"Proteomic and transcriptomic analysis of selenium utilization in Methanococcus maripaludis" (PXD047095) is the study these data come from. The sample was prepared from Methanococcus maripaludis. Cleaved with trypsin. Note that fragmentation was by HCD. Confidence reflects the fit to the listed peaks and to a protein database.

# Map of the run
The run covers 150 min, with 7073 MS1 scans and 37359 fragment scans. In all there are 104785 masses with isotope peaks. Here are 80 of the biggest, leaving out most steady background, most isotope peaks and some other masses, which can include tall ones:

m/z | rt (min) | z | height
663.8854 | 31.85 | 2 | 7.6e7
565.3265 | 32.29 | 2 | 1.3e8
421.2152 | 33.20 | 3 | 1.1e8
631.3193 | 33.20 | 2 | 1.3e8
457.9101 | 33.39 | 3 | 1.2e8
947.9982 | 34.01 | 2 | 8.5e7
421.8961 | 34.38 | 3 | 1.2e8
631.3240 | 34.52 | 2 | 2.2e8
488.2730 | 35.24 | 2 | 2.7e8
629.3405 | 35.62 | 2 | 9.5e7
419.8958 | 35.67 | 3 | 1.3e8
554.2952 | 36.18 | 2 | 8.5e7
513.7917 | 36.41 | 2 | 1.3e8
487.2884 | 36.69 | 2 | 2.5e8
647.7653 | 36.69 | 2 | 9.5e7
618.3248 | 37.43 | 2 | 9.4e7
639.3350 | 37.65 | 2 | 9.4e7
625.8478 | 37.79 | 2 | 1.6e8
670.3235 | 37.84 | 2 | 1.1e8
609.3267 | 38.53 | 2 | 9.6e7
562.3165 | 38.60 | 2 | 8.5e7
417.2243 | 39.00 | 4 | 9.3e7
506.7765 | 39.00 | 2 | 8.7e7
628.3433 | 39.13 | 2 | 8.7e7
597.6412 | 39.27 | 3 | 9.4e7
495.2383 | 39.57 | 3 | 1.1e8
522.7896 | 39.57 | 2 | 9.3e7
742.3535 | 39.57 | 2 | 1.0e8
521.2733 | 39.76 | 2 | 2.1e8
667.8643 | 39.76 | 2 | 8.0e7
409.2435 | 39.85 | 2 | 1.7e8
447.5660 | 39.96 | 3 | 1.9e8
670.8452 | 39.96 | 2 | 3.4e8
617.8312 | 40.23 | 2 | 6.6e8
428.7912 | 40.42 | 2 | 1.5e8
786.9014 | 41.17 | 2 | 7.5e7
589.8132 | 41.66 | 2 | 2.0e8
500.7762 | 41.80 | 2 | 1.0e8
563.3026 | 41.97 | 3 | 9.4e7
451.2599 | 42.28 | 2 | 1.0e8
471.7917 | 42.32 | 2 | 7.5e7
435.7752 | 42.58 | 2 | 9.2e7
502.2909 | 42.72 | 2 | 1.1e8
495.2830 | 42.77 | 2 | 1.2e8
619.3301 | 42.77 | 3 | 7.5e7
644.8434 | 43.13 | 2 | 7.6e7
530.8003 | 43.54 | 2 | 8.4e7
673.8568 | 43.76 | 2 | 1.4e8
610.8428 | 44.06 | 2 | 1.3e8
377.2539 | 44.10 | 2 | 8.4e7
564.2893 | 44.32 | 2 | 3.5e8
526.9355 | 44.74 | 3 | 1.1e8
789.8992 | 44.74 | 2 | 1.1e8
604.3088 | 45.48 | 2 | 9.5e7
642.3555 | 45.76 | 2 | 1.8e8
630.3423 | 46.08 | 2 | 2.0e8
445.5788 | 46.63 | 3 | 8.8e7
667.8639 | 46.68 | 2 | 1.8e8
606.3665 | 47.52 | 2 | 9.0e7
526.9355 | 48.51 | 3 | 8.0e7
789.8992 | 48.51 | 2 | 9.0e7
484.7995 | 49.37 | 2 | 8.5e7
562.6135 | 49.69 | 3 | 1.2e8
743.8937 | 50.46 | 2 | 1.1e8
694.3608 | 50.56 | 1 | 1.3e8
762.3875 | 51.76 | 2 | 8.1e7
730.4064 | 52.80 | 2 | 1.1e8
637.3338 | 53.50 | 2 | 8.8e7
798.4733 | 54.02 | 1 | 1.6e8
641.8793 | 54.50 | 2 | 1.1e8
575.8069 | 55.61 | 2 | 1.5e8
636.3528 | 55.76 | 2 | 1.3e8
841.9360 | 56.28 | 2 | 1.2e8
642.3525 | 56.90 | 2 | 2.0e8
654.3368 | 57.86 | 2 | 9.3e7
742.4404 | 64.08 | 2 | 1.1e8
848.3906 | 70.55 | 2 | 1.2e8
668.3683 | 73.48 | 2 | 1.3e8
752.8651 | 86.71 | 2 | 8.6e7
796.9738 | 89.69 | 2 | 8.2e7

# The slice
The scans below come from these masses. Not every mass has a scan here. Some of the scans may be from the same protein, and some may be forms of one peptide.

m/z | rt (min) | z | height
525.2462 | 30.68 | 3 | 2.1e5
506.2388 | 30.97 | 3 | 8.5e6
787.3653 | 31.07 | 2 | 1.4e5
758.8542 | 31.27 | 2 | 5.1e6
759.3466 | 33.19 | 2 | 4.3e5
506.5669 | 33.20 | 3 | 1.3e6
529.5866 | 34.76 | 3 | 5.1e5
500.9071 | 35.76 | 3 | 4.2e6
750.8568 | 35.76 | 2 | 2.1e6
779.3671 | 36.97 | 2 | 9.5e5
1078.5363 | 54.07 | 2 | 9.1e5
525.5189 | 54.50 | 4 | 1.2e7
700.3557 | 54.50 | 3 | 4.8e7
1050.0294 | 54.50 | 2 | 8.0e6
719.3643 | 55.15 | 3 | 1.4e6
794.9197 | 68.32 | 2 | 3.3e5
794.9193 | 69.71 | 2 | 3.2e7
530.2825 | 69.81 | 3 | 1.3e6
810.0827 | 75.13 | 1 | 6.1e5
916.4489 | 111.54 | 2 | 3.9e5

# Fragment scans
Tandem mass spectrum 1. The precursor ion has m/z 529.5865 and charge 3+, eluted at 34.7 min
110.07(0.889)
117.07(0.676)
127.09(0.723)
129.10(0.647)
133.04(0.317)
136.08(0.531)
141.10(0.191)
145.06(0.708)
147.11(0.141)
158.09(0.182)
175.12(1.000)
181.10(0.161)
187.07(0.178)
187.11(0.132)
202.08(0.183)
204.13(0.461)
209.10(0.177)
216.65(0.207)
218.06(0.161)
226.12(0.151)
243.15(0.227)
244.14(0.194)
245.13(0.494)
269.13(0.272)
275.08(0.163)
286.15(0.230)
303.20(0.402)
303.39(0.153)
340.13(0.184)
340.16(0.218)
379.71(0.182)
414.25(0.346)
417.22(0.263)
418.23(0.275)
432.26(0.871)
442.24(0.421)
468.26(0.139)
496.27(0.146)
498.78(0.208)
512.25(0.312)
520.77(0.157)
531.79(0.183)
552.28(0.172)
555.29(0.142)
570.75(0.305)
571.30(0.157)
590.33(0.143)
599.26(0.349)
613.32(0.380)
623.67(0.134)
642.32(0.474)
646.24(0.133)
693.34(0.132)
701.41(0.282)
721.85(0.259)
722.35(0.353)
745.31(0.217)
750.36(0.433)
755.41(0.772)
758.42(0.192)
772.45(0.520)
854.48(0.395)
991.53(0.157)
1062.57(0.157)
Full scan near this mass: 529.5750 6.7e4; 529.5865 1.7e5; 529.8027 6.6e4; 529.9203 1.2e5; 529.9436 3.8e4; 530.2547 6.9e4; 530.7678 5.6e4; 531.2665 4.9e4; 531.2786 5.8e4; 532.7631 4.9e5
Best match: SGGC(cam)YAHVISHDVGK
Probability correct: 0.99
Source protein: Large ribosomal subunit protein uL2 (rpl2, Q6LX08)
Explained peaks:
| m/z | ion |
|---|---|
| 110.07 | Imm-H |
| 755.41 | y7 |
| 145.06 | b2 |
| 117.07 | a2 |
| 129.10 | y1-18 |
| 136.08 | Imm-Y |
| 642.32 | y6 |
| 204.13 | y2 |
| 750.36 | y14^2 |
| 303.20 | y3 |
| 854.48 | y8 |
| 613.32 | y11^2 |
| 722.35 | y13^2 iso1 |
| 133.04 | Imm-C(cam) |
| 418.23 | y4 |
| 721.85 | y13^2 |
| 340.13 | SHD internal |
| 531.79 | y10^2 |
| 202.08 | b3 |
| 275.08 | GGC(cam) internal |
| 991.53 | y9 |
| 1062.57 | y10 |
| 496.27 | y9^2 |
| 555.29 | y5 |
| 147.11 | y1 |
| 693.34 | y12^2 |
| 187.11 | y2-17 |

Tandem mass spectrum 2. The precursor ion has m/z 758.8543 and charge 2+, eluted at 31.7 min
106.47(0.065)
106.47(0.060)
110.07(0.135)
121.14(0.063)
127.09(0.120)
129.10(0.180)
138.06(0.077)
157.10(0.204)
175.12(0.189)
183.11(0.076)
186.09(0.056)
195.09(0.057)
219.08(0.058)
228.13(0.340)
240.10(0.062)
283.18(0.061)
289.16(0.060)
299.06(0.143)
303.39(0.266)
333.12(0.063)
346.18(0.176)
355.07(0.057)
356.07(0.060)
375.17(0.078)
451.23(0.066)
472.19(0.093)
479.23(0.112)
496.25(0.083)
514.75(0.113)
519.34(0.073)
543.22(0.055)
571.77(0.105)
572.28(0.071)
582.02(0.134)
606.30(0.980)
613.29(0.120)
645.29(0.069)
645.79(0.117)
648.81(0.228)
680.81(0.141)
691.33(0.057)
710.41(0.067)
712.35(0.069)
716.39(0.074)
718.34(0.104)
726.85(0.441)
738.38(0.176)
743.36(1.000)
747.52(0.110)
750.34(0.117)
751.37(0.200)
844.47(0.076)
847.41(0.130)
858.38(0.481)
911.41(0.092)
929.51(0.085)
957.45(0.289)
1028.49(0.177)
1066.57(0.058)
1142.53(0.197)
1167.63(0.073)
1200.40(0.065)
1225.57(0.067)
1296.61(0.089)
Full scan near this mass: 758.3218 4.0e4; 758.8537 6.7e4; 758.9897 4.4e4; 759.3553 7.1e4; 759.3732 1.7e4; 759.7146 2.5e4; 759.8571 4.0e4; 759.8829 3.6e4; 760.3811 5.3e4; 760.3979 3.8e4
Best match: GVAM(ox)NAVDHPYGGGR
Probability correct: 0.99
Source protein: Large ribosomal subunit protein uL2 (rpl2, Q6LX08)
Explained peaks:
| m/z | ion |
|---|---|
| 743.36 | y7 |
| 606.30 | y6 |
| 858.38 | y8 |
| 726.85 | prec-64^2 |
| 228.13 | b3 |
| 957.45 | y9 |
| 648.81 | y13-64^2 |
| 157.10 | b2 |
| 1142.53 | y11 |
| 175.12 | y1 |
| 129.10 | a2 |
| 1028.49 | y10 |
| 346.18 | y4 |
| 680.81 | y13^2 |
| 110.07 | Imm-H |
| 847.41 | b9-64 |
| 613.29 | y12-64^2 |
| 750.34 | prec-17^2 |
| 514.75 | y10^2 |
| 479.23 | y9^2 |
| 571.77 | y11^2 |
| 472.19 | b5-17 |
| 911.41 | b9 |
| 1296.61 | y13-64 |
| 496.25 | b6-64 |
| 375.17 | b4 |
| 645.29 | y12^2 |
| 1225.57 | y12-64 |
| 333.12 | AM(ox)N internal |
| 289.16 | y3 |
| 219.08 | AM(ox) internal |
| 186.09 | NA internal |
| 543.22 | b6-17 |

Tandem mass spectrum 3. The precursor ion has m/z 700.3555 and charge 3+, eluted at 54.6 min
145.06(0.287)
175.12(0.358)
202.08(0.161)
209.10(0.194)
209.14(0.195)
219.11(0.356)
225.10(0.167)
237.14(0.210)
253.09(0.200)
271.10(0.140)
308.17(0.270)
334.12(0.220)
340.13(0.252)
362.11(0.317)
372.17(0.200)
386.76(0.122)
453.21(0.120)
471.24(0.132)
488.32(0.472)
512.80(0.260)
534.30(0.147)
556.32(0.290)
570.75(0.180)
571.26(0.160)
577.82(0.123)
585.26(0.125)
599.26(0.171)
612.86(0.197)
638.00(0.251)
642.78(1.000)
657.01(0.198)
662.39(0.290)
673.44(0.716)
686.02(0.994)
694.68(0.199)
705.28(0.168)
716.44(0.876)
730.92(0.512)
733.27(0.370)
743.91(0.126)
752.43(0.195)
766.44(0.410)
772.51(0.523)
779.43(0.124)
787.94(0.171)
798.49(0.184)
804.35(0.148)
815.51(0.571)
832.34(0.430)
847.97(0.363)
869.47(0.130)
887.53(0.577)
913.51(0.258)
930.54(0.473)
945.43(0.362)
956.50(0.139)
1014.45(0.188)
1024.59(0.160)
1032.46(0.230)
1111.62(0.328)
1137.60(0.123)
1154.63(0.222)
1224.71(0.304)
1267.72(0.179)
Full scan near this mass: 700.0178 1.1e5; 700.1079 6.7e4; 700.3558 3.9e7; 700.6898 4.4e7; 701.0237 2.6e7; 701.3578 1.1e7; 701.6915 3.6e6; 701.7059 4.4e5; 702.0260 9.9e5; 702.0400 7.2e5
Against scan 1, the neutral mass is about 512.31 Da heavier. Shared peaks include that scan's b2 and b3. Moved by the same mass: scan 1's y2 to 716.44 (y6 here), y3 to 815.51 (y7 here), y4 to 930.54 (y8 here), y6 to 1154.63 (y10 here), y7 to 1267.72 (y11 here).
Best match: SGGC(cam)YAHVISHDVGK(carb)TIVR
Probability correct: 0.90
Source protein: Large ribosomal subunit protein uL2 (rpl2, Q6LX08)
Explained peaks:
| m/z | ion |
|---|---|
| 642.78 | b12^2 |
| 716.44 | y6 |
| 815.51 | y7 |
| 930.54 | y8 |
| 488.32 | y4 |
| 832.34 | b8 |
| 733.27 | b7 |
| 945.43 | b9 |
| 175.12 | y1 |
| 362.11 | b4 |
| 145.06 | b2 |
| 308.17 | AHV internal |
| 913.51 | y8-17 |
| 340.13 | SHD internal |
| 1032.46 | b10 |
| 1154.63 | y10 |
| 334.12 | a4 |
| 237.14 | HV internal |
| 253.09 | HD internal |
| 372.17 | YAH internal |
| 694.68 | prec-17^3 |
| 752.43 | y13^2 |
| 209.14 | HV-28 internal |
| 209.10 | AH internal |
| 1014.45 | b10-18 |
| 798.49 | y7-17 |
| 1267.72 | y11 |
| 787.94 | y14^2 |
| 705.28 | a7 |
| 225.10 | SH internal |
| 202.08 | b3 |
| 804.35 | a8 |
| 534.30 | y9^2 |
| 471.24 | YAHV internal |
| 869.47 | y15^2 |
| 743.91 | y13-17^2 |
| 585.26 | b11^2 |
| 779.43 | y14-17^2 |
| 577.82 | y10^2 |
| 1137.60 | y10-17 |
| 453.21 | ISHD internal |

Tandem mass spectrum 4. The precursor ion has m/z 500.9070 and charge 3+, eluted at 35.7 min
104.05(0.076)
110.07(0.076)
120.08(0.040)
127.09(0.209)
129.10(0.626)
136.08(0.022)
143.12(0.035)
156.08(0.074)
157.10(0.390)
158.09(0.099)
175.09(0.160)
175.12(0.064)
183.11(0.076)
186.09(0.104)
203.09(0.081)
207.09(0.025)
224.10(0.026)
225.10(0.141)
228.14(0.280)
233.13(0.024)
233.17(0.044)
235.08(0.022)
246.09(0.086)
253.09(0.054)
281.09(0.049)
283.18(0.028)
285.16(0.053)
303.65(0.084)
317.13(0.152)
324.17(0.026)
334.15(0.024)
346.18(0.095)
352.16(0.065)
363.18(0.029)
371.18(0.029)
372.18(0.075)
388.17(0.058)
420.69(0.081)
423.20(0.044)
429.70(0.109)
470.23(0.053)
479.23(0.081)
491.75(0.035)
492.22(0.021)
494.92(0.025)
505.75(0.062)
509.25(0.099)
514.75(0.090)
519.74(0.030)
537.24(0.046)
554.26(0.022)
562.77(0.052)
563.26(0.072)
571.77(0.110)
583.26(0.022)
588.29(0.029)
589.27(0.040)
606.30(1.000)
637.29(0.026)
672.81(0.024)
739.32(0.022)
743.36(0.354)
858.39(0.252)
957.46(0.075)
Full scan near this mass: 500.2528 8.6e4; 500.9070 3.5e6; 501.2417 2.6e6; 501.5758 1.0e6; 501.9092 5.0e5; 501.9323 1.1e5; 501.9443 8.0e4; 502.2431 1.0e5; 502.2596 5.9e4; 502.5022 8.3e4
Compared with scan 2, this peptide measures about 15.99 Da lighter. The peaks in common include scan 2's y4, y6, y7, y8, y9, y9^2, y10^2 and y11^2. Shifted by that mass, divided by the ion's charge: that scan's y12^2 to 637.29, y13^2 to 672.81.
Best match: GVAMNAVDHPYGGGR
Probability correct: 0.99
Source protein: Large ribosomal subunit protein uL2 (rpl2, Q6LX08)
Explained peaks:
| m/z | ion |
|---|---|
| 606.30 | y6 |
| 129.10 | a2 |
| 157.10 | b2 |
| 743.36 | y7 |
| 228.14 | b3 |
| 858.39 | y8 |
| 175.09 | AM-28 internal |
| 317.13 | AMN internal |
| 225.10 | DH-28 internal |
| 571.77 | y11^2 |
| 429.70 | y8^2 |
| 186.09 | NA internal |
| 509.25 | y5 |
| 158.09 | y1-17 |
| 346.18 | y4 |
| 514.75 | y10^2 |
| 246.09 | MN internal |
| 303.65 | y6^2 |
| 420.69 | y8-18^2 |
| 479.23 | y9^2 |
| 203.09 | AM internal |
| 110.07 | Imm-H |
| 104.05 | Imm-M |
| 957.46 | y9 |
| 372.18 | y7^2 |
| 563.26 | y11-17^2 |
| 352.16 | VDH internal |
| 175.12 | y1 |
| 505.75 | y10-18^2 |
| 388.17 | AMNA internal |
| 253.09 | DH internal |
| 285.16 | NAV internal |
| 470.23 | y9-18^2 |
| 562.77 | y11-18^2 |
| 423.20 | AVDH internal |
| 589.27 | y6-17 |
| 637.29 | y12^2 |
| 672.81 | y13^2 |
| 136.08 | Imm-Y |
| 492.22 | y5-17 |

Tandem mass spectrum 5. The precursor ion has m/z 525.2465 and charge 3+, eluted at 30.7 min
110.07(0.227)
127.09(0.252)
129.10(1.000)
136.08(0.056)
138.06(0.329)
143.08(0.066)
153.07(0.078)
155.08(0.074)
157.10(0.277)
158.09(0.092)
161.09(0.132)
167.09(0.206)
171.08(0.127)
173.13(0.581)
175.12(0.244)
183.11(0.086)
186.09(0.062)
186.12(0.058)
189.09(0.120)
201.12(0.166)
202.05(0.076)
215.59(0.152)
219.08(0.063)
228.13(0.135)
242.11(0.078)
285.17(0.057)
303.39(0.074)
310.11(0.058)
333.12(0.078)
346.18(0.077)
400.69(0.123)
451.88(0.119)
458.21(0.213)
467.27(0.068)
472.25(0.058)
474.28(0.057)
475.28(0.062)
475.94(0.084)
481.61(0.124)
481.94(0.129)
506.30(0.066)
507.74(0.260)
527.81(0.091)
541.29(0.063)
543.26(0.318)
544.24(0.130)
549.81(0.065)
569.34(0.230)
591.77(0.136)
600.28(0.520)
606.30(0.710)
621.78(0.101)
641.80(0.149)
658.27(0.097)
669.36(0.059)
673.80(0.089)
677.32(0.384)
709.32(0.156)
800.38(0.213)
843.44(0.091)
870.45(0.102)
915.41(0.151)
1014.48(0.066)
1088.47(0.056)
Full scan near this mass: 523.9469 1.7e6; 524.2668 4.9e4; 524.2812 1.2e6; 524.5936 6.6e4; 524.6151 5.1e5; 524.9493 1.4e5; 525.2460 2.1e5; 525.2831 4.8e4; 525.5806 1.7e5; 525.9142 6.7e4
Against scan 2, the neutral mass is about 57.02 Da heavier. Shared peaks include scan 2's b2, b3, y1, y4 and y6. Shifted by that mass, divided by the ion's charge: scan 2's y7 to 800.38, y8 to 915.41, y9 to 1014.48, y9^2 to 507.74, y10^2 to 543.26.
Best match: GVAM(ox)NAVDH(cam)PYGGGR
Probability correct: 0.90
Source protein: Large ribosomal subunit protein uL2 (rpl2, Q6LX08)
Explained peaks:
| m/z | ion |
|---|---|
| 129.10 | a2 |
| 606.30 | y6 |
| 600.28 | y11^2 |
| 677.32 | y13-64^2 |
| 543.26 | y10^2 |
| 157.10 | b2 |
| 507.74 | y9^2 |
| 175.12 | y1 |
| 110.07 | Imm-H |
| 800.38 | y7 |
| 458.21 | y8^2 |
| 709.32 | y13^2 |
| 915.41 | y8 |
| 641.80 | y12-64^2 |
| 591.77 | y11-17^2 |
| 228.13 | b3 |
| 400.69 | y7^2 |
| 158.09 | y1-17 |
| 673.80 | y12^2 |
| 333.12 | AM(ox)N internal |
| 346.18 | y4 |
| 1014.48 | y9 |
| 219.08 | AM(ox) internal |
| 186.09 | NA internal |
| 310.11 | DH(cam) internal |
| 136.08 | Imm-Y |

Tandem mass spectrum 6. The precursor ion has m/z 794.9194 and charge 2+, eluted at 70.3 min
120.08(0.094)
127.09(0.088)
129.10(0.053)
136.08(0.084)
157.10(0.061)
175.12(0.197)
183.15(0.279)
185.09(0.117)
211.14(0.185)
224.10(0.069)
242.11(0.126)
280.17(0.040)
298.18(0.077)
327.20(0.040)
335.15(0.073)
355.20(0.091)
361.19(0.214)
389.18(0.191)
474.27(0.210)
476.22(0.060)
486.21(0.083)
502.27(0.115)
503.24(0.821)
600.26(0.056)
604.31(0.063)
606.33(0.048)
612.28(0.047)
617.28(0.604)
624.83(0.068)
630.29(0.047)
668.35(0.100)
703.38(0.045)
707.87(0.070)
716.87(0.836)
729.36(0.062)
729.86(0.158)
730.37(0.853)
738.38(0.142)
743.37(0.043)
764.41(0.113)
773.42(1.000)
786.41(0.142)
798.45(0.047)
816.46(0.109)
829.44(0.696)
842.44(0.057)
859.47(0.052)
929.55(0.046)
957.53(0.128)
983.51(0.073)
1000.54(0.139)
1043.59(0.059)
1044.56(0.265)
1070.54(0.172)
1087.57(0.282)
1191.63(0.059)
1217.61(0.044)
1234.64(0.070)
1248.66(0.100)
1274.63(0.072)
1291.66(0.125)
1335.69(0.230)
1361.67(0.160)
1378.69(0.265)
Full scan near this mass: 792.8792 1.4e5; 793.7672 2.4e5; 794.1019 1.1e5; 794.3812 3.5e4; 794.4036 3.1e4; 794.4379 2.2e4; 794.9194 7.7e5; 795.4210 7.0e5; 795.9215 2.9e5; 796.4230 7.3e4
Best match: LPSGFSK(carb)VLNPAC(cam)R
Probability correct: 0.90
Source protein: Large ribosomal subunit protein uL2 (rpl2, Q6LX08)
Explained peaks:
| m/z | ion |
|---|---|
| 730.37 | y6 |
| 503.24 | y4 |
| 829.44 | y7 |
| 617.28 | y5 |
| 1087.57 | y9 |
| 183.15 | a2 |
| 1378.69 | y12 |
| 474.27 | a5 |
| 175.12 | y1 |
| 389.18 | PSGF internal |
| 211.14 | b2 |
| 1070.54 | y9-17 |
| 1361.67 | y12-17 |
| 729.86 | y13-17^2 |
| 738.38 | y13^2 |
| 786.41 | prec-17^2 |
| 1000.54 | y8 |
| 242.11 | PSG internal |
| 1291.66 | y11 |
| 185.09 | PS internal |
| 502.27 | b5 |
| 120.08 | Imm-F |
| 355.20 | b4 |
| 486.21 | y4-17 |
| 298.18 | b3 |
| 335.15 | y2 |
| 983.51 | y8-17 |
| 1274.63 | y11-17 |
| 1234.64 | y10 |
| 707.87 | b13^2 |
| 224.10 | PSG-18 internal |
| 157.10 | PS-28 internal |
| 476.22 | PSGFS internal |
| 842.44 | b8-17 |
| 600.26 | y5-17 |
| 859.47 | b8 |
| 1217.61 | y10-17 |
| 743.37 | b7-17 |
| 327.20 | a4 |
| 280.17 | b3-18 |

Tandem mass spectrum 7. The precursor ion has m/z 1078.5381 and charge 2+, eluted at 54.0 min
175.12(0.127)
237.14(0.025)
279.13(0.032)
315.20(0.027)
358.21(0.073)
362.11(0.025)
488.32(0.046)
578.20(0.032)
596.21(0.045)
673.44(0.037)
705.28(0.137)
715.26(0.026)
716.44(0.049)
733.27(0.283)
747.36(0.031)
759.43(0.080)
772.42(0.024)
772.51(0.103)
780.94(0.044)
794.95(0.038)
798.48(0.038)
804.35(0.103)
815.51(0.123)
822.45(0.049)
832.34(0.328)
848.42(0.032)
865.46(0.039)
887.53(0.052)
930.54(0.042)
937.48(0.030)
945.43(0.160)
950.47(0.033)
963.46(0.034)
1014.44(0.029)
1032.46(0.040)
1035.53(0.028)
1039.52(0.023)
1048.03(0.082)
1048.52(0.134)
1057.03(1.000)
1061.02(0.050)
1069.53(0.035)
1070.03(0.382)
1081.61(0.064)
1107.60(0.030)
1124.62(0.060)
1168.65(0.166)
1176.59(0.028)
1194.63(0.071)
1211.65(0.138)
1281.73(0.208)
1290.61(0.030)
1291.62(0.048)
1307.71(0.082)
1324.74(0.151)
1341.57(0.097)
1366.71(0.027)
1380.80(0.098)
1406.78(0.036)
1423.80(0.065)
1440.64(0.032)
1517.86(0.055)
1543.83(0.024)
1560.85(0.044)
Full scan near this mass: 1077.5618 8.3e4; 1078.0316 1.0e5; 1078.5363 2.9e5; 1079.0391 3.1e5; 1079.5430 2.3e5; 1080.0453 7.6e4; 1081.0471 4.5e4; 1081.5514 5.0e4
Best match: no peptide assigned

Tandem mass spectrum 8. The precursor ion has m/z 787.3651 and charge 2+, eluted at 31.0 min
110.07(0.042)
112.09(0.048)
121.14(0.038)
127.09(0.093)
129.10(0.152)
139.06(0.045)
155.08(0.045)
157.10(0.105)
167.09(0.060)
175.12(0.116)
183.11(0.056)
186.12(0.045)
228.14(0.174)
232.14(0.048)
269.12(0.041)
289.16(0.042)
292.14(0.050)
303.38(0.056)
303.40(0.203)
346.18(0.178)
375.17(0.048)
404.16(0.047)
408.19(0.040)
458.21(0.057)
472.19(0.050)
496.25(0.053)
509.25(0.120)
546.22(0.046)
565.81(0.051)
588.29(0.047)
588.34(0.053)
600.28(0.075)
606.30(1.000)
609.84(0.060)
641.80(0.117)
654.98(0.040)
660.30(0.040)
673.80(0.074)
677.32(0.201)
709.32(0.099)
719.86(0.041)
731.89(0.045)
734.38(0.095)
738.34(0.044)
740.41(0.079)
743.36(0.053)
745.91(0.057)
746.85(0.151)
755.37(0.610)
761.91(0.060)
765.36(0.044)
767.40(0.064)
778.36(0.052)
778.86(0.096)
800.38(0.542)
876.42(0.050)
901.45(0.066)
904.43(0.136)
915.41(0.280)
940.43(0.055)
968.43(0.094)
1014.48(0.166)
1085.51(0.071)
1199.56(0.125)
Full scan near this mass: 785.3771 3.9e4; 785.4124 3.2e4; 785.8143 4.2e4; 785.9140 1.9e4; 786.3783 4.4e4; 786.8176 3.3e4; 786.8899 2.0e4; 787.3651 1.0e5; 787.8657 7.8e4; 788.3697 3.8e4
The same neutral mass as scan 5, in a different charge state and at about the same time. Shared peaks include that scan's y6, y7, y8, y8^2, y9, y11^2, y12^2 and y13^2.
Best match: GVAM(ox)NAVDH(cam)PYGGGR
Probability correct: 0.70
Source protein: Large ribosomal subunit protein uL2 (rpl2, Q6LX08), if the peptide is right
Explained peaks:
| m/z | ion |
|---|---|
| 606.30 | y6 |
| 755.37 | prec-64^2 |
| 800.38 | y7 |
| 915.41 | y8 |
| 677.32 | y13-64^2 |
| 346.18 | y4 |
| 228.14 | b3 |
| 1014.48 | y9 |
| 129.10 | a2 |
| 904.43 | b9-64 |
| 1199.56 | y11 |
| 509.25 | y5 |
| 641.80 | y12-64^2 |
| 175.12 | y1 |
| 157.10 | b2 |
| 709.32 | y13^2 |
| 778.86 | prec-17^2 |
| 968.43 | b9 |
| 600.28 | y11^2 |
| 673.80 | y12^2 |
| 1085.51 | y10 |
| 458.21 | y8^2 |
| 940.43 | a9 |
| 496.25 | b6-64 |
| 778.36 | prec-18^2 |
| 472.19 | b5-17 |
| 292.14 | H(cam)P internal |
| 375.17 | b4 |
| 232.14 | y2 |
| 112.09 | Imm-R-17 |
| 404.16 | AM(ox)NA internal |
| 110.07 | Imm-H |
| 289.16 | y3 |

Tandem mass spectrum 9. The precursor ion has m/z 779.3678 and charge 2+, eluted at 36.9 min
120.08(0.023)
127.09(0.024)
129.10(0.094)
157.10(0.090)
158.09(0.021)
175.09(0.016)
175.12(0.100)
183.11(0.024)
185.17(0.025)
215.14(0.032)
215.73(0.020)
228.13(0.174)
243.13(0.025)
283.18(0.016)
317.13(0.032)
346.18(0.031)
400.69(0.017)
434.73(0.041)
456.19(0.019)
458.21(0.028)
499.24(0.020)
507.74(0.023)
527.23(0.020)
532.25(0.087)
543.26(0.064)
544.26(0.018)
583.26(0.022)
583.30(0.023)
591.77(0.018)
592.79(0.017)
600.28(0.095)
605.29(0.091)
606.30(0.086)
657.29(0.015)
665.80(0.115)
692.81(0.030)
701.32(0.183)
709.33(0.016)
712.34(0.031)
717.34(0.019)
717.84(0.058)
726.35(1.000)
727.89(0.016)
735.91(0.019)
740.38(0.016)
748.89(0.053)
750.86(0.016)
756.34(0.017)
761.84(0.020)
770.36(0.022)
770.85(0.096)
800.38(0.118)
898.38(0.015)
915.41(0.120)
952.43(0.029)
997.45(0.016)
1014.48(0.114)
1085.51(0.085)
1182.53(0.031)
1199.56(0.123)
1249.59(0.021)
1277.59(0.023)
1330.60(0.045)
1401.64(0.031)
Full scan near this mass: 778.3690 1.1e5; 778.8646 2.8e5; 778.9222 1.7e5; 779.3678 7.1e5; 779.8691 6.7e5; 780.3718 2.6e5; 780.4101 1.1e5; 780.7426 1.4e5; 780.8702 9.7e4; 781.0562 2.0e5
Against scan 4, this peptide measures about 57.02 Da heavier. Recurring here: that scan's b2, b3, y1, y4 and y6. Moved by the same mass, divided by the ion's charge: that scan's y7 to 800.38, y7^2 to 400.69, y8 to 915.41, y8^2 to 458.21, y9 to 1014.48.
Best match: GVAMNAVDH(cam)PYGGGR
Probability correct: 0.90
Source protein: Large ribosomal subunit protein uL2 (rpl2, Q6LX08)
Explained peaks:
| m/z | ion |
|---|---|
| 701.32 | y13^2 |
| 228.13 | b3 |
| 1199.56 | y11 |
| 915.41 | y8 |
| 800.38 | y7 |
| 665.80 | y12^2 |
| 1014.48 | y9 |
| 175.12 | y1 |
| 770.85 | prec-17^2 |
| 600.28 | y11^2 |
| 129.10 | a2 |
| 157.10 | b2 |
| 606.30 | y6 |
| 1085.51 | y10 |
| 543.26 | y10^2 |
| 1330.60 | y12 |
| 317.13 | AMN internal |
| 1401.64 | y13 |
| 1182.53 | y11-17 |
| 346.18 | y4 |
| 692.81 | y13-17^2 |
| 952.43 | b9 |
| 458.21 | y8^2 |
| 507.74 | y9^2 |
| 770.36 | prec-18^2 |
| 158.09 | y1-17 |
| 527.23 | b6-17 |
| 456.19 | b5-17 |
| 591.77 | y11-17^2 |
| 544.26 | b6 |
| 400.69 | y7^2 |
| 750.86 | y14^2 |
| 997.45 | y9-17 |
| 898.38 | y8-17 |
| 657.29 | y12-17^2 |

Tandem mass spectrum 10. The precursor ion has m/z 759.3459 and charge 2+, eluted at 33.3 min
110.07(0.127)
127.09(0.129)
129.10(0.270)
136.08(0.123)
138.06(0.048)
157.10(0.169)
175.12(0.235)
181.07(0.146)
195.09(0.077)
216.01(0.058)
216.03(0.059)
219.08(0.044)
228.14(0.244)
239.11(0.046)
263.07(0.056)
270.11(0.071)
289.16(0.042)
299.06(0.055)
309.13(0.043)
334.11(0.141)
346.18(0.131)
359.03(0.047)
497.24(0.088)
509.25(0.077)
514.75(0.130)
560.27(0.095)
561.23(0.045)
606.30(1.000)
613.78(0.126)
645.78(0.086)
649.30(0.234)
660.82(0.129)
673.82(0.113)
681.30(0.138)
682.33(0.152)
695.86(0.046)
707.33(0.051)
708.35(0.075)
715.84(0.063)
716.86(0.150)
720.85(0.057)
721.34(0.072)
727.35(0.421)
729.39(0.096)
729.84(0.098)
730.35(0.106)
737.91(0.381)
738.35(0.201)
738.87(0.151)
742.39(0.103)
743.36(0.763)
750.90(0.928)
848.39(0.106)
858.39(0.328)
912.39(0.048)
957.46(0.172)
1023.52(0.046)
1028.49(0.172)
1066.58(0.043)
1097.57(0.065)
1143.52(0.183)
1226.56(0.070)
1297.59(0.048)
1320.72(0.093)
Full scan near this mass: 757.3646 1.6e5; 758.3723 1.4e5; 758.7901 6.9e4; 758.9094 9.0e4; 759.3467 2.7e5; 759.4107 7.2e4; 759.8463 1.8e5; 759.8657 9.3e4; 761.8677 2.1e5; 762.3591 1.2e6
Compared with scan 2, the neutral mass is about 0.98 Da heavier. Shared peaks include scan 2's y3, y4, y6, y7, y8, y9, y10 and y10^2. Moved by the same mass, divided by the ion's charge: that scan's b9 to 912.39, y11 to 1143.52, y12^2 to 645.78, y13^2 to 681.30.
Best match: GVAM(ox)N(deam)AVDHPYGGGR
Probability correct: 0.99
Source protein: Large ribosomal subunit protein uL2 (rpl2, Q6LX08)
Explained peaks:
| m/z | ion |
|---|---|
| 606.30 | y6 |
| 743.36 | y7 |
| 727.35 | prec-64^2 |
| 858.39 | y8 |
| 129.10 | a2 |
| 228.14 | b3 |
| 175.12 | y1 |
| 649.30 | y13-64^2 |
| 1143.52 | y11 |
| 957.46 | y9 |
| 1028.49 | y10 |
| 157.10 | b2 |
| 334.11 | AM(ox)N(deam) internal |
| 681.30 | y13^2 |
| 346.18 | y4 |
| 514.75 | y10^2 |
| 110.07 | Imm-H |
| 613.78 | y12-64^2 |
| 136.08 | Imm-Y |
| 848.39 | b9-64 |
| 497.24 | b6-64 |
| 645.78 | y12^2 |
| 509.25 | y5 |
| 1226.56 | y12-64 |
| 263.07 | M(ox)N(deam) internal |
| 1297.59 | y13-64 |
| 912.39 | b9 |
| 561.23 | b6 |
| 219.08 | AM(ox) internal |
| 289.16 | y3 |

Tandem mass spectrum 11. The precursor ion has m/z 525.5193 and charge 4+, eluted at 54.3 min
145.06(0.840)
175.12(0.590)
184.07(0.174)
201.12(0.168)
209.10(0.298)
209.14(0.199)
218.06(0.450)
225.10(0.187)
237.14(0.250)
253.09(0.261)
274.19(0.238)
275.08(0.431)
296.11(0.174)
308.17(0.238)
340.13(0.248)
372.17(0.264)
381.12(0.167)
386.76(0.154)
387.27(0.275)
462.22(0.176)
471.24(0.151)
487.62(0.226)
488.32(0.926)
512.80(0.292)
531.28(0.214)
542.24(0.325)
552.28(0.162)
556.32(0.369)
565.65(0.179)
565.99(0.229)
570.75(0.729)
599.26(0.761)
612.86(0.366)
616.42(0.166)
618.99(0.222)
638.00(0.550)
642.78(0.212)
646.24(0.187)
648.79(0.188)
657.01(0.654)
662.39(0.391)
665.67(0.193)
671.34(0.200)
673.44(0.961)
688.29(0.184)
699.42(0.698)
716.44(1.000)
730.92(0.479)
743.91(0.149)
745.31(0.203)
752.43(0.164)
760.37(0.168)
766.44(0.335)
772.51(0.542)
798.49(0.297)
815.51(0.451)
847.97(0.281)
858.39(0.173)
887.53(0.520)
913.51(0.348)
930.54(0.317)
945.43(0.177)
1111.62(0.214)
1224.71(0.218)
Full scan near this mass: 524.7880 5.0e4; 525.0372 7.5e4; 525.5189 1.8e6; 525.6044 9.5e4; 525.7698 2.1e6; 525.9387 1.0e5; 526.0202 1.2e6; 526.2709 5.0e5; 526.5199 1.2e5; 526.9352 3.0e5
The same neutral mass and time as scan 3, whose b2, b9, b12^2, y4, y6, y7, y8 and y13^2 are here too. So it is probably the same peptide, although on its own this scan gives no match.
Best match: not identified

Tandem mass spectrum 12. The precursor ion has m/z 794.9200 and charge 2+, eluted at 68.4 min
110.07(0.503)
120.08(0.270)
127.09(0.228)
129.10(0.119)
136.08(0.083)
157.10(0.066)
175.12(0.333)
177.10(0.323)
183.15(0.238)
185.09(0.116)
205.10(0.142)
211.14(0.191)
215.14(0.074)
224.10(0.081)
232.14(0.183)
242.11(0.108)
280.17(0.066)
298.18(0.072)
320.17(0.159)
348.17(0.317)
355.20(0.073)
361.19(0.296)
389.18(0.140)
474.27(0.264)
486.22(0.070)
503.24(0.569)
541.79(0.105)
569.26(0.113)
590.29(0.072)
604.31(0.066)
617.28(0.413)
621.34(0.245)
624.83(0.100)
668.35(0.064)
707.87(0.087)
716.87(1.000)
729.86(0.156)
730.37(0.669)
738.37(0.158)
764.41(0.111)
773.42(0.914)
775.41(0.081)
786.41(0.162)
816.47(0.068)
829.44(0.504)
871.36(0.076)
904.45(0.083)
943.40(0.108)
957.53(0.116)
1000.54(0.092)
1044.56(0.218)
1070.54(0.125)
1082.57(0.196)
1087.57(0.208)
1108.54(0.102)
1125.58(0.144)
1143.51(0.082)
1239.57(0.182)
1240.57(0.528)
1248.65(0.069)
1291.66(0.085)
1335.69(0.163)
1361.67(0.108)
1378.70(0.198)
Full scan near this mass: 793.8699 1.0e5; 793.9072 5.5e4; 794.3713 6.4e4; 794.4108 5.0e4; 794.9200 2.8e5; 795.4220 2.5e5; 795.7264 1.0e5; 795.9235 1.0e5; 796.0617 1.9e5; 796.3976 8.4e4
Same precursor as scan 6, but 2 min earlier. Recurring here: that scan's y5, y6, y7, y8, y9, y11, y12 and y13^2.
Best match: LPSGFSK(carb)VLNPAC(cam)R
Probability correct: 0.90
Source protein: Large ribosomal subunit protein uL2 (rpl2, Q6LX08)
Explained peaks:
| m/z | ion |
|---|---|
| 730.37 | y6 |
| 503.24 | y4 |
| 829.44 | y7 |
| 617.28 | y5 |
| 175.12 | y1 |
| 120.08 | Imm-F |
| 183.15 | a2 |
| 1087.57 | y9 |
| 1378.70 | y12 |
| 211.14 | b2 |
| 786.41 | prec-17^2 |
| 738.37 | y13^2 |
| 729.86 | y13-17^2 |
| 389.18 | PSGF internal |
| 1070.54 | y9-17 |
| 1361.67 | y12-17 |
| 242.11 | PSG internal |
| 1000.54 | y8 |
| 707.87 | b13^2 |
| 1291.66 | y11 |
| 224.10 | PSG-18 internal |
| 355.20 | b4 |
| 298.18 | b3 |
| 486.22 | y4-17 |
| 280.17 | b3-18 |

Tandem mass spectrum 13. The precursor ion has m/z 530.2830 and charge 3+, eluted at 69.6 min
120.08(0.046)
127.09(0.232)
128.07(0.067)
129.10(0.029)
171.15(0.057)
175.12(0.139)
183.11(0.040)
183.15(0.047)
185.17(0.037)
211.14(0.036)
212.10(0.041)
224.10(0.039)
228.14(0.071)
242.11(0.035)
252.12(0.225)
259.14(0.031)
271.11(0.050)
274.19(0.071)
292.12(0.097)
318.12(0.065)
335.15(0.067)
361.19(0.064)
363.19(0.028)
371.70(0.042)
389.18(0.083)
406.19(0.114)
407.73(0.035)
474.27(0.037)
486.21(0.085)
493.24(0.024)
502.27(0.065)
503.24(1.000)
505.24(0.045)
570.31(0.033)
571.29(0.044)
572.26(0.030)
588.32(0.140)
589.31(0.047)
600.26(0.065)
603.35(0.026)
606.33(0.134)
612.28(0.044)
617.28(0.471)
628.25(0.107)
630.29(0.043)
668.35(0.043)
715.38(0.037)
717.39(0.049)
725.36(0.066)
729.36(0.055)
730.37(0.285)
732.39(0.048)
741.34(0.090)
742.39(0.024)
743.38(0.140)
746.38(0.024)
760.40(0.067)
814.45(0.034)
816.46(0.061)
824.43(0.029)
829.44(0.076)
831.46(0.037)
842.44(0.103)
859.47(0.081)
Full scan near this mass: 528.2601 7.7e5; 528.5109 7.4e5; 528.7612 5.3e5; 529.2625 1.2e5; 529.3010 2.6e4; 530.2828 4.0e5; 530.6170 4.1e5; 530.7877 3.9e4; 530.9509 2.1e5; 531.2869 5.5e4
The same neutral mass as scan 12, in a different charge state. Recurring here: that scan's b2, y1, y4, y5, y6 and y7.
Best match: LPSGFSK(carb)VLNPAC(cam)R
Probability correct: 0.90
Source protein: Large ribosomal subunit protein uL2 (rpl2, Q6LX08)
Explained peaks:
| m/z | ion |
|---|---|
| 503.24 | y4 |
| 617.28 | y5 |
| 730.37 | y6 |
| 252.12 | y4^2 |
| 743.38 | b7-17 |
| 175.12 | y1 |
| 406.19 | y3 |
| 842.44 | b8-17 |
| 486.21 | y4-17 |
| 389.18 | PSGF internal |
| 859.47 | b8 |
| 829.44 | y7 |
| 228.14 | LN internal |
| 760.40 | b7 |
| 335.15 | y2 |
| 318.12 | y2-17 |
| 502.27 | b5 |
| 600.26 | y5-17 |
| 183.15 | a2 |
| 120.08 | Imm-F |
| 571.29 | b6-18 |
| 371.70 | b7-18^2 |
| 212.10 | NP internal |
| 224.10 | PSG-18 internal |
| 474.27 | a5 |
| 211.14 | b2 |
| 242.11 | PSG internal |
| 259.14 | SK(carb) internal |
| 742.39 | b7-18 |

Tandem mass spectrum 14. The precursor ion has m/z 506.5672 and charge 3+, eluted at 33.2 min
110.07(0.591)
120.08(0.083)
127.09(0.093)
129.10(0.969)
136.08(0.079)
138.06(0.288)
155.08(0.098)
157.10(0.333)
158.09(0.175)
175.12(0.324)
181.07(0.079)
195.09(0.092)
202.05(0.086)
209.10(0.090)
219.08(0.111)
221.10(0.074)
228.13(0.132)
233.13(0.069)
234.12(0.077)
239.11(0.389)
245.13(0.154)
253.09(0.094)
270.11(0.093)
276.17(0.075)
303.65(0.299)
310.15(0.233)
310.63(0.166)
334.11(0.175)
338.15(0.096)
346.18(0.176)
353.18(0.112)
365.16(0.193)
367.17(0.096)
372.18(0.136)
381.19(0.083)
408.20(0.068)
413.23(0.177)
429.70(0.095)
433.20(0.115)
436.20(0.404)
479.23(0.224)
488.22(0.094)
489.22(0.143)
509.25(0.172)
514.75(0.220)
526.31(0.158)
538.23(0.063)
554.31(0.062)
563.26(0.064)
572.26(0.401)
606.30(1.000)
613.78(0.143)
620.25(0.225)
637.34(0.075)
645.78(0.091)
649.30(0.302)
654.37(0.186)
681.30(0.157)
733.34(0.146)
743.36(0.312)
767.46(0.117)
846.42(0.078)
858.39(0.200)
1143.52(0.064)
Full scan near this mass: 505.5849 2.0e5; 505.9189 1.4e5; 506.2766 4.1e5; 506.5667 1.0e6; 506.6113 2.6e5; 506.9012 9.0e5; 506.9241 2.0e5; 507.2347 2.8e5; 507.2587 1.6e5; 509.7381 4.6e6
The same neutral mass as scan 10, in a different charge state and at about the same time. Shared peaks include that scan's y5, y6, y7, y8, y10^2, y11, y12^2 and y13^2.
Best match: GVAM(ox)N(deam)AVDHPYGGGR
Probability correct: 0.99
Source protein: Large ribosomal subunit protein uL2 (rpl2, Q6LX08)
Explained peaks:
| m/z | ion |
|---|---|
| 606.30 | y6 |
| 129.10 | a2 |
| 110.07 | Imm-H |
| 572.26 | y11^2 |
| 157.10 | b2 |
| 175.12 | y1 |
| 743.36 | y7 |
| 649.30 | y13-64^2 |
| 303.65 | y6^2 |
| 479.23 | y9^2 |
| 514.75 | y10^2 |
| 858.39 | y8 |
| 346.18 | y4 |
| 158.09 | y1-17 |
| 334.11 | AM(ox)N(deam) internal |
| 509.25 | y5 |
| 681.30 | y13^2 |
| 613.78 | y12-64^2 |
| 372.18 | y7^2 |
| 228.13 | b3 |
| 219.08 | AM(ox) internal |
| 429.70 | y8^2 |
| 253.09 | DH internal |
| 645.78 | y12^2 |
| 136.08 | Imm-Y |
| 563.26 | y11-18^2 |
| 1143.52 | y11 |

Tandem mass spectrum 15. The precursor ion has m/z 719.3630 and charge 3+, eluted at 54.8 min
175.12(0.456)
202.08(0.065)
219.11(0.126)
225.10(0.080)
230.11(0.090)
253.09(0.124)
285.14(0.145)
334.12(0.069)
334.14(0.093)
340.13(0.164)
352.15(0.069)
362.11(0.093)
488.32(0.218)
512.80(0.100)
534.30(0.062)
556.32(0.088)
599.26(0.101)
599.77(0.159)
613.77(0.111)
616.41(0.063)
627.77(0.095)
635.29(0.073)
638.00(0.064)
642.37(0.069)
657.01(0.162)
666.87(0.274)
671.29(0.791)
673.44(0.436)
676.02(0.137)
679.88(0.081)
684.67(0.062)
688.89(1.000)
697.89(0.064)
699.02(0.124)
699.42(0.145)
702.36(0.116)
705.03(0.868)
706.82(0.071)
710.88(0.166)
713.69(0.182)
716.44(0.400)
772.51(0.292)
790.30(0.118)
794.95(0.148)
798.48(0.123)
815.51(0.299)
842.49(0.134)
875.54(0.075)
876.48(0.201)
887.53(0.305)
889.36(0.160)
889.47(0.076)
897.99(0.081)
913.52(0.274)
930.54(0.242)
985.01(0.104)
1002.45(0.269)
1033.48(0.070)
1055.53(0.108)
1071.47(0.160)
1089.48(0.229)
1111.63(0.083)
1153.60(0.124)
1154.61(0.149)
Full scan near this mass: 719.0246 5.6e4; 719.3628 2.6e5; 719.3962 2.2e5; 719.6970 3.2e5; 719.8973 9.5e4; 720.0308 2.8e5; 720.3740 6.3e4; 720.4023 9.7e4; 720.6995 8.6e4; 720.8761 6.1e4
Best match: unidentified

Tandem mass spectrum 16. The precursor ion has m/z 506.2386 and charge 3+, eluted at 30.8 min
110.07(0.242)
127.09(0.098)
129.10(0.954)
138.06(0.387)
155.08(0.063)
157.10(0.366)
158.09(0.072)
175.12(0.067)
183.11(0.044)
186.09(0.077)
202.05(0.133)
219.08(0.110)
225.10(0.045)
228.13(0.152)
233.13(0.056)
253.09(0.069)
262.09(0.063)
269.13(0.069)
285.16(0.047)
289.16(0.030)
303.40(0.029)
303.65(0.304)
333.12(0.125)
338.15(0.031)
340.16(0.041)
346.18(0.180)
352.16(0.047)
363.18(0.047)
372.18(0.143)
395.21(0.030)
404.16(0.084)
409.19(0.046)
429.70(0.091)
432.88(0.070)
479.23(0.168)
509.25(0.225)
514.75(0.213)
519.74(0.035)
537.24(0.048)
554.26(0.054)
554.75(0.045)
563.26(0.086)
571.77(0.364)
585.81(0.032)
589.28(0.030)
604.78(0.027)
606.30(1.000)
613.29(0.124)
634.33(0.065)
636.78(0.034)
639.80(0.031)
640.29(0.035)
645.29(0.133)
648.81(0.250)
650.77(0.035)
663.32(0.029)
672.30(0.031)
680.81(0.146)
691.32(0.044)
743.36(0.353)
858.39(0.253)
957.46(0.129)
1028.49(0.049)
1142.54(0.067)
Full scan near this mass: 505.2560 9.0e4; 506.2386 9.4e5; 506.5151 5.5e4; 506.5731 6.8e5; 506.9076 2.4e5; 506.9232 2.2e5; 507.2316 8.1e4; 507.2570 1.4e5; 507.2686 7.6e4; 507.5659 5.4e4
The same neutral mass as scan 2, in a different charge state. Recurring here: scan 2's y9, y9^2, y10, y10^2, y11, y11^2, y12^2 and y13^2.
Best match: GVAM(ox)NAVDHPYGGGR
Probability correct: 0.99
Source protein: Large ribosomal subunit protein uL2 (rpl2, Q6LX08)
Explained peaks:
| m/z | ion |
|---|---|
| 606.30 | y6 |
| 129.10 | a2 |
| 157.10 | b2 |
| 571.77 | y11^2 |
| 743.36 | y7 |
| 303.65 | y6^2 |
| 858.39 | y8 |
| 648.81 | y13-64^2 |
| 110.07 | Imm-H |
| 509.25 | y5 |
| 514.75 | y10^2 |
| 346.18 | y4 |
| 479.23 | y9^2 |
| 228.13 | b3 |
| 680.81 | y13^2 |
| 372.18 | y7^2 |
| 645.29 | y12^2 |
| 957.46 | y9 |
| 333.12 | AM(ox)N internal |
| 613.29 | y12-64^2 |
| 219.08 | AM(ox) internal |
| 429.70 | y8^2 |
| 563.26 | y11-17^2 |
| 404.16 | AM(ox)NA internal |
| 186.09 | NA internal |
| 158.09 | y1-17 |
| 253.09 | DH internal |
| 175.12 | y1 |
| 1142.54 | y11 |
| 262.09 | M(ox)N internal |
| 1028.49 | y10 |
| 285.16 | NAV internal |
| 352.16 | VDH internal |
| 225.10 | DH-28 internal |
| 636.78 | y12-17^2 |
| 672.30 | y13-17^2 |
| 589.28 | y6-17 |
| 289.16 | y3 |

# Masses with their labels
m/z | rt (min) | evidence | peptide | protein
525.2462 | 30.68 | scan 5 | GVAM(ox)NAVDH(cam)PYGGGR | rpl2
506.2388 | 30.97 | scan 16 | GVAM(ox)NAVDHPYGGGR | rpl2
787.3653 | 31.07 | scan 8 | GVAM(ox)NAVDH(cam)PYGGGR (uncertain) | rpl2, if the peptide is right
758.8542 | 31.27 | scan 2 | GVAM(ox)NAVDHPYGGGR | rpl2
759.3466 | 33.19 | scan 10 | GVAM(ox)N(deam)AVDHPYGGGR | rpl2
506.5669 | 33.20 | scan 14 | GVAM(ox)N(deam)AVDHPYGGGR | rpl2
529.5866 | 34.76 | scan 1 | SGGC(cam)YAHVISHDVGK | rpl2
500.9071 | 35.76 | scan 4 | GVAMNAVDHPYGGGR | rpl2
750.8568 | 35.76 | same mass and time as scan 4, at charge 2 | GVAMNAVDHPYGGGR | rpl2
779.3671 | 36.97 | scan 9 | GVAMNAVDH(cam)PYGGGR | rpl2
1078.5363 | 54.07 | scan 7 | unknown | -
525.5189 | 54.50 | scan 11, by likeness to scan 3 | SGGC(cam)YAHVISHDVGK(carb)TIVR | rpl2
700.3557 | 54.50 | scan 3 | SGGC(cam)YAHVISHDVGK(carb)TIVR | rpl2
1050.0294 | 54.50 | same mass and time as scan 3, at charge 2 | SGGC(cam)YAHVISHDVGK(carb)TIVR | rpl2
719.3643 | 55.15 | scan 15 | unknown | -
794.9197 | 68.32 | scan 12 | LPSGFSK(carb)VLNPAC(cam)R | rpl2
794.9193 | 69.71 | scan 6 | LPSGFSK(carb)VLNPAC(cam)R | rpl2
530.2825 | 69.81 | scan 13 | LPSGFSK(carb)VLNPAC(cam)R | rpl2
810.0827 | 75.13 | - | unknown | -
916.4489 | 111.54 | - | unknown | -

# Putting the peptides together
- Scans 1, 2, 3, 4, 5, 6, 9, 10, 12, 13, 14 and 16: 4 peptides of Large ribosomal subunit protein uL2 (rpl2, Q6LX08). These scans cover residues 125-157 and 195-209 of its 240 residues. Scan 8 may belong here too.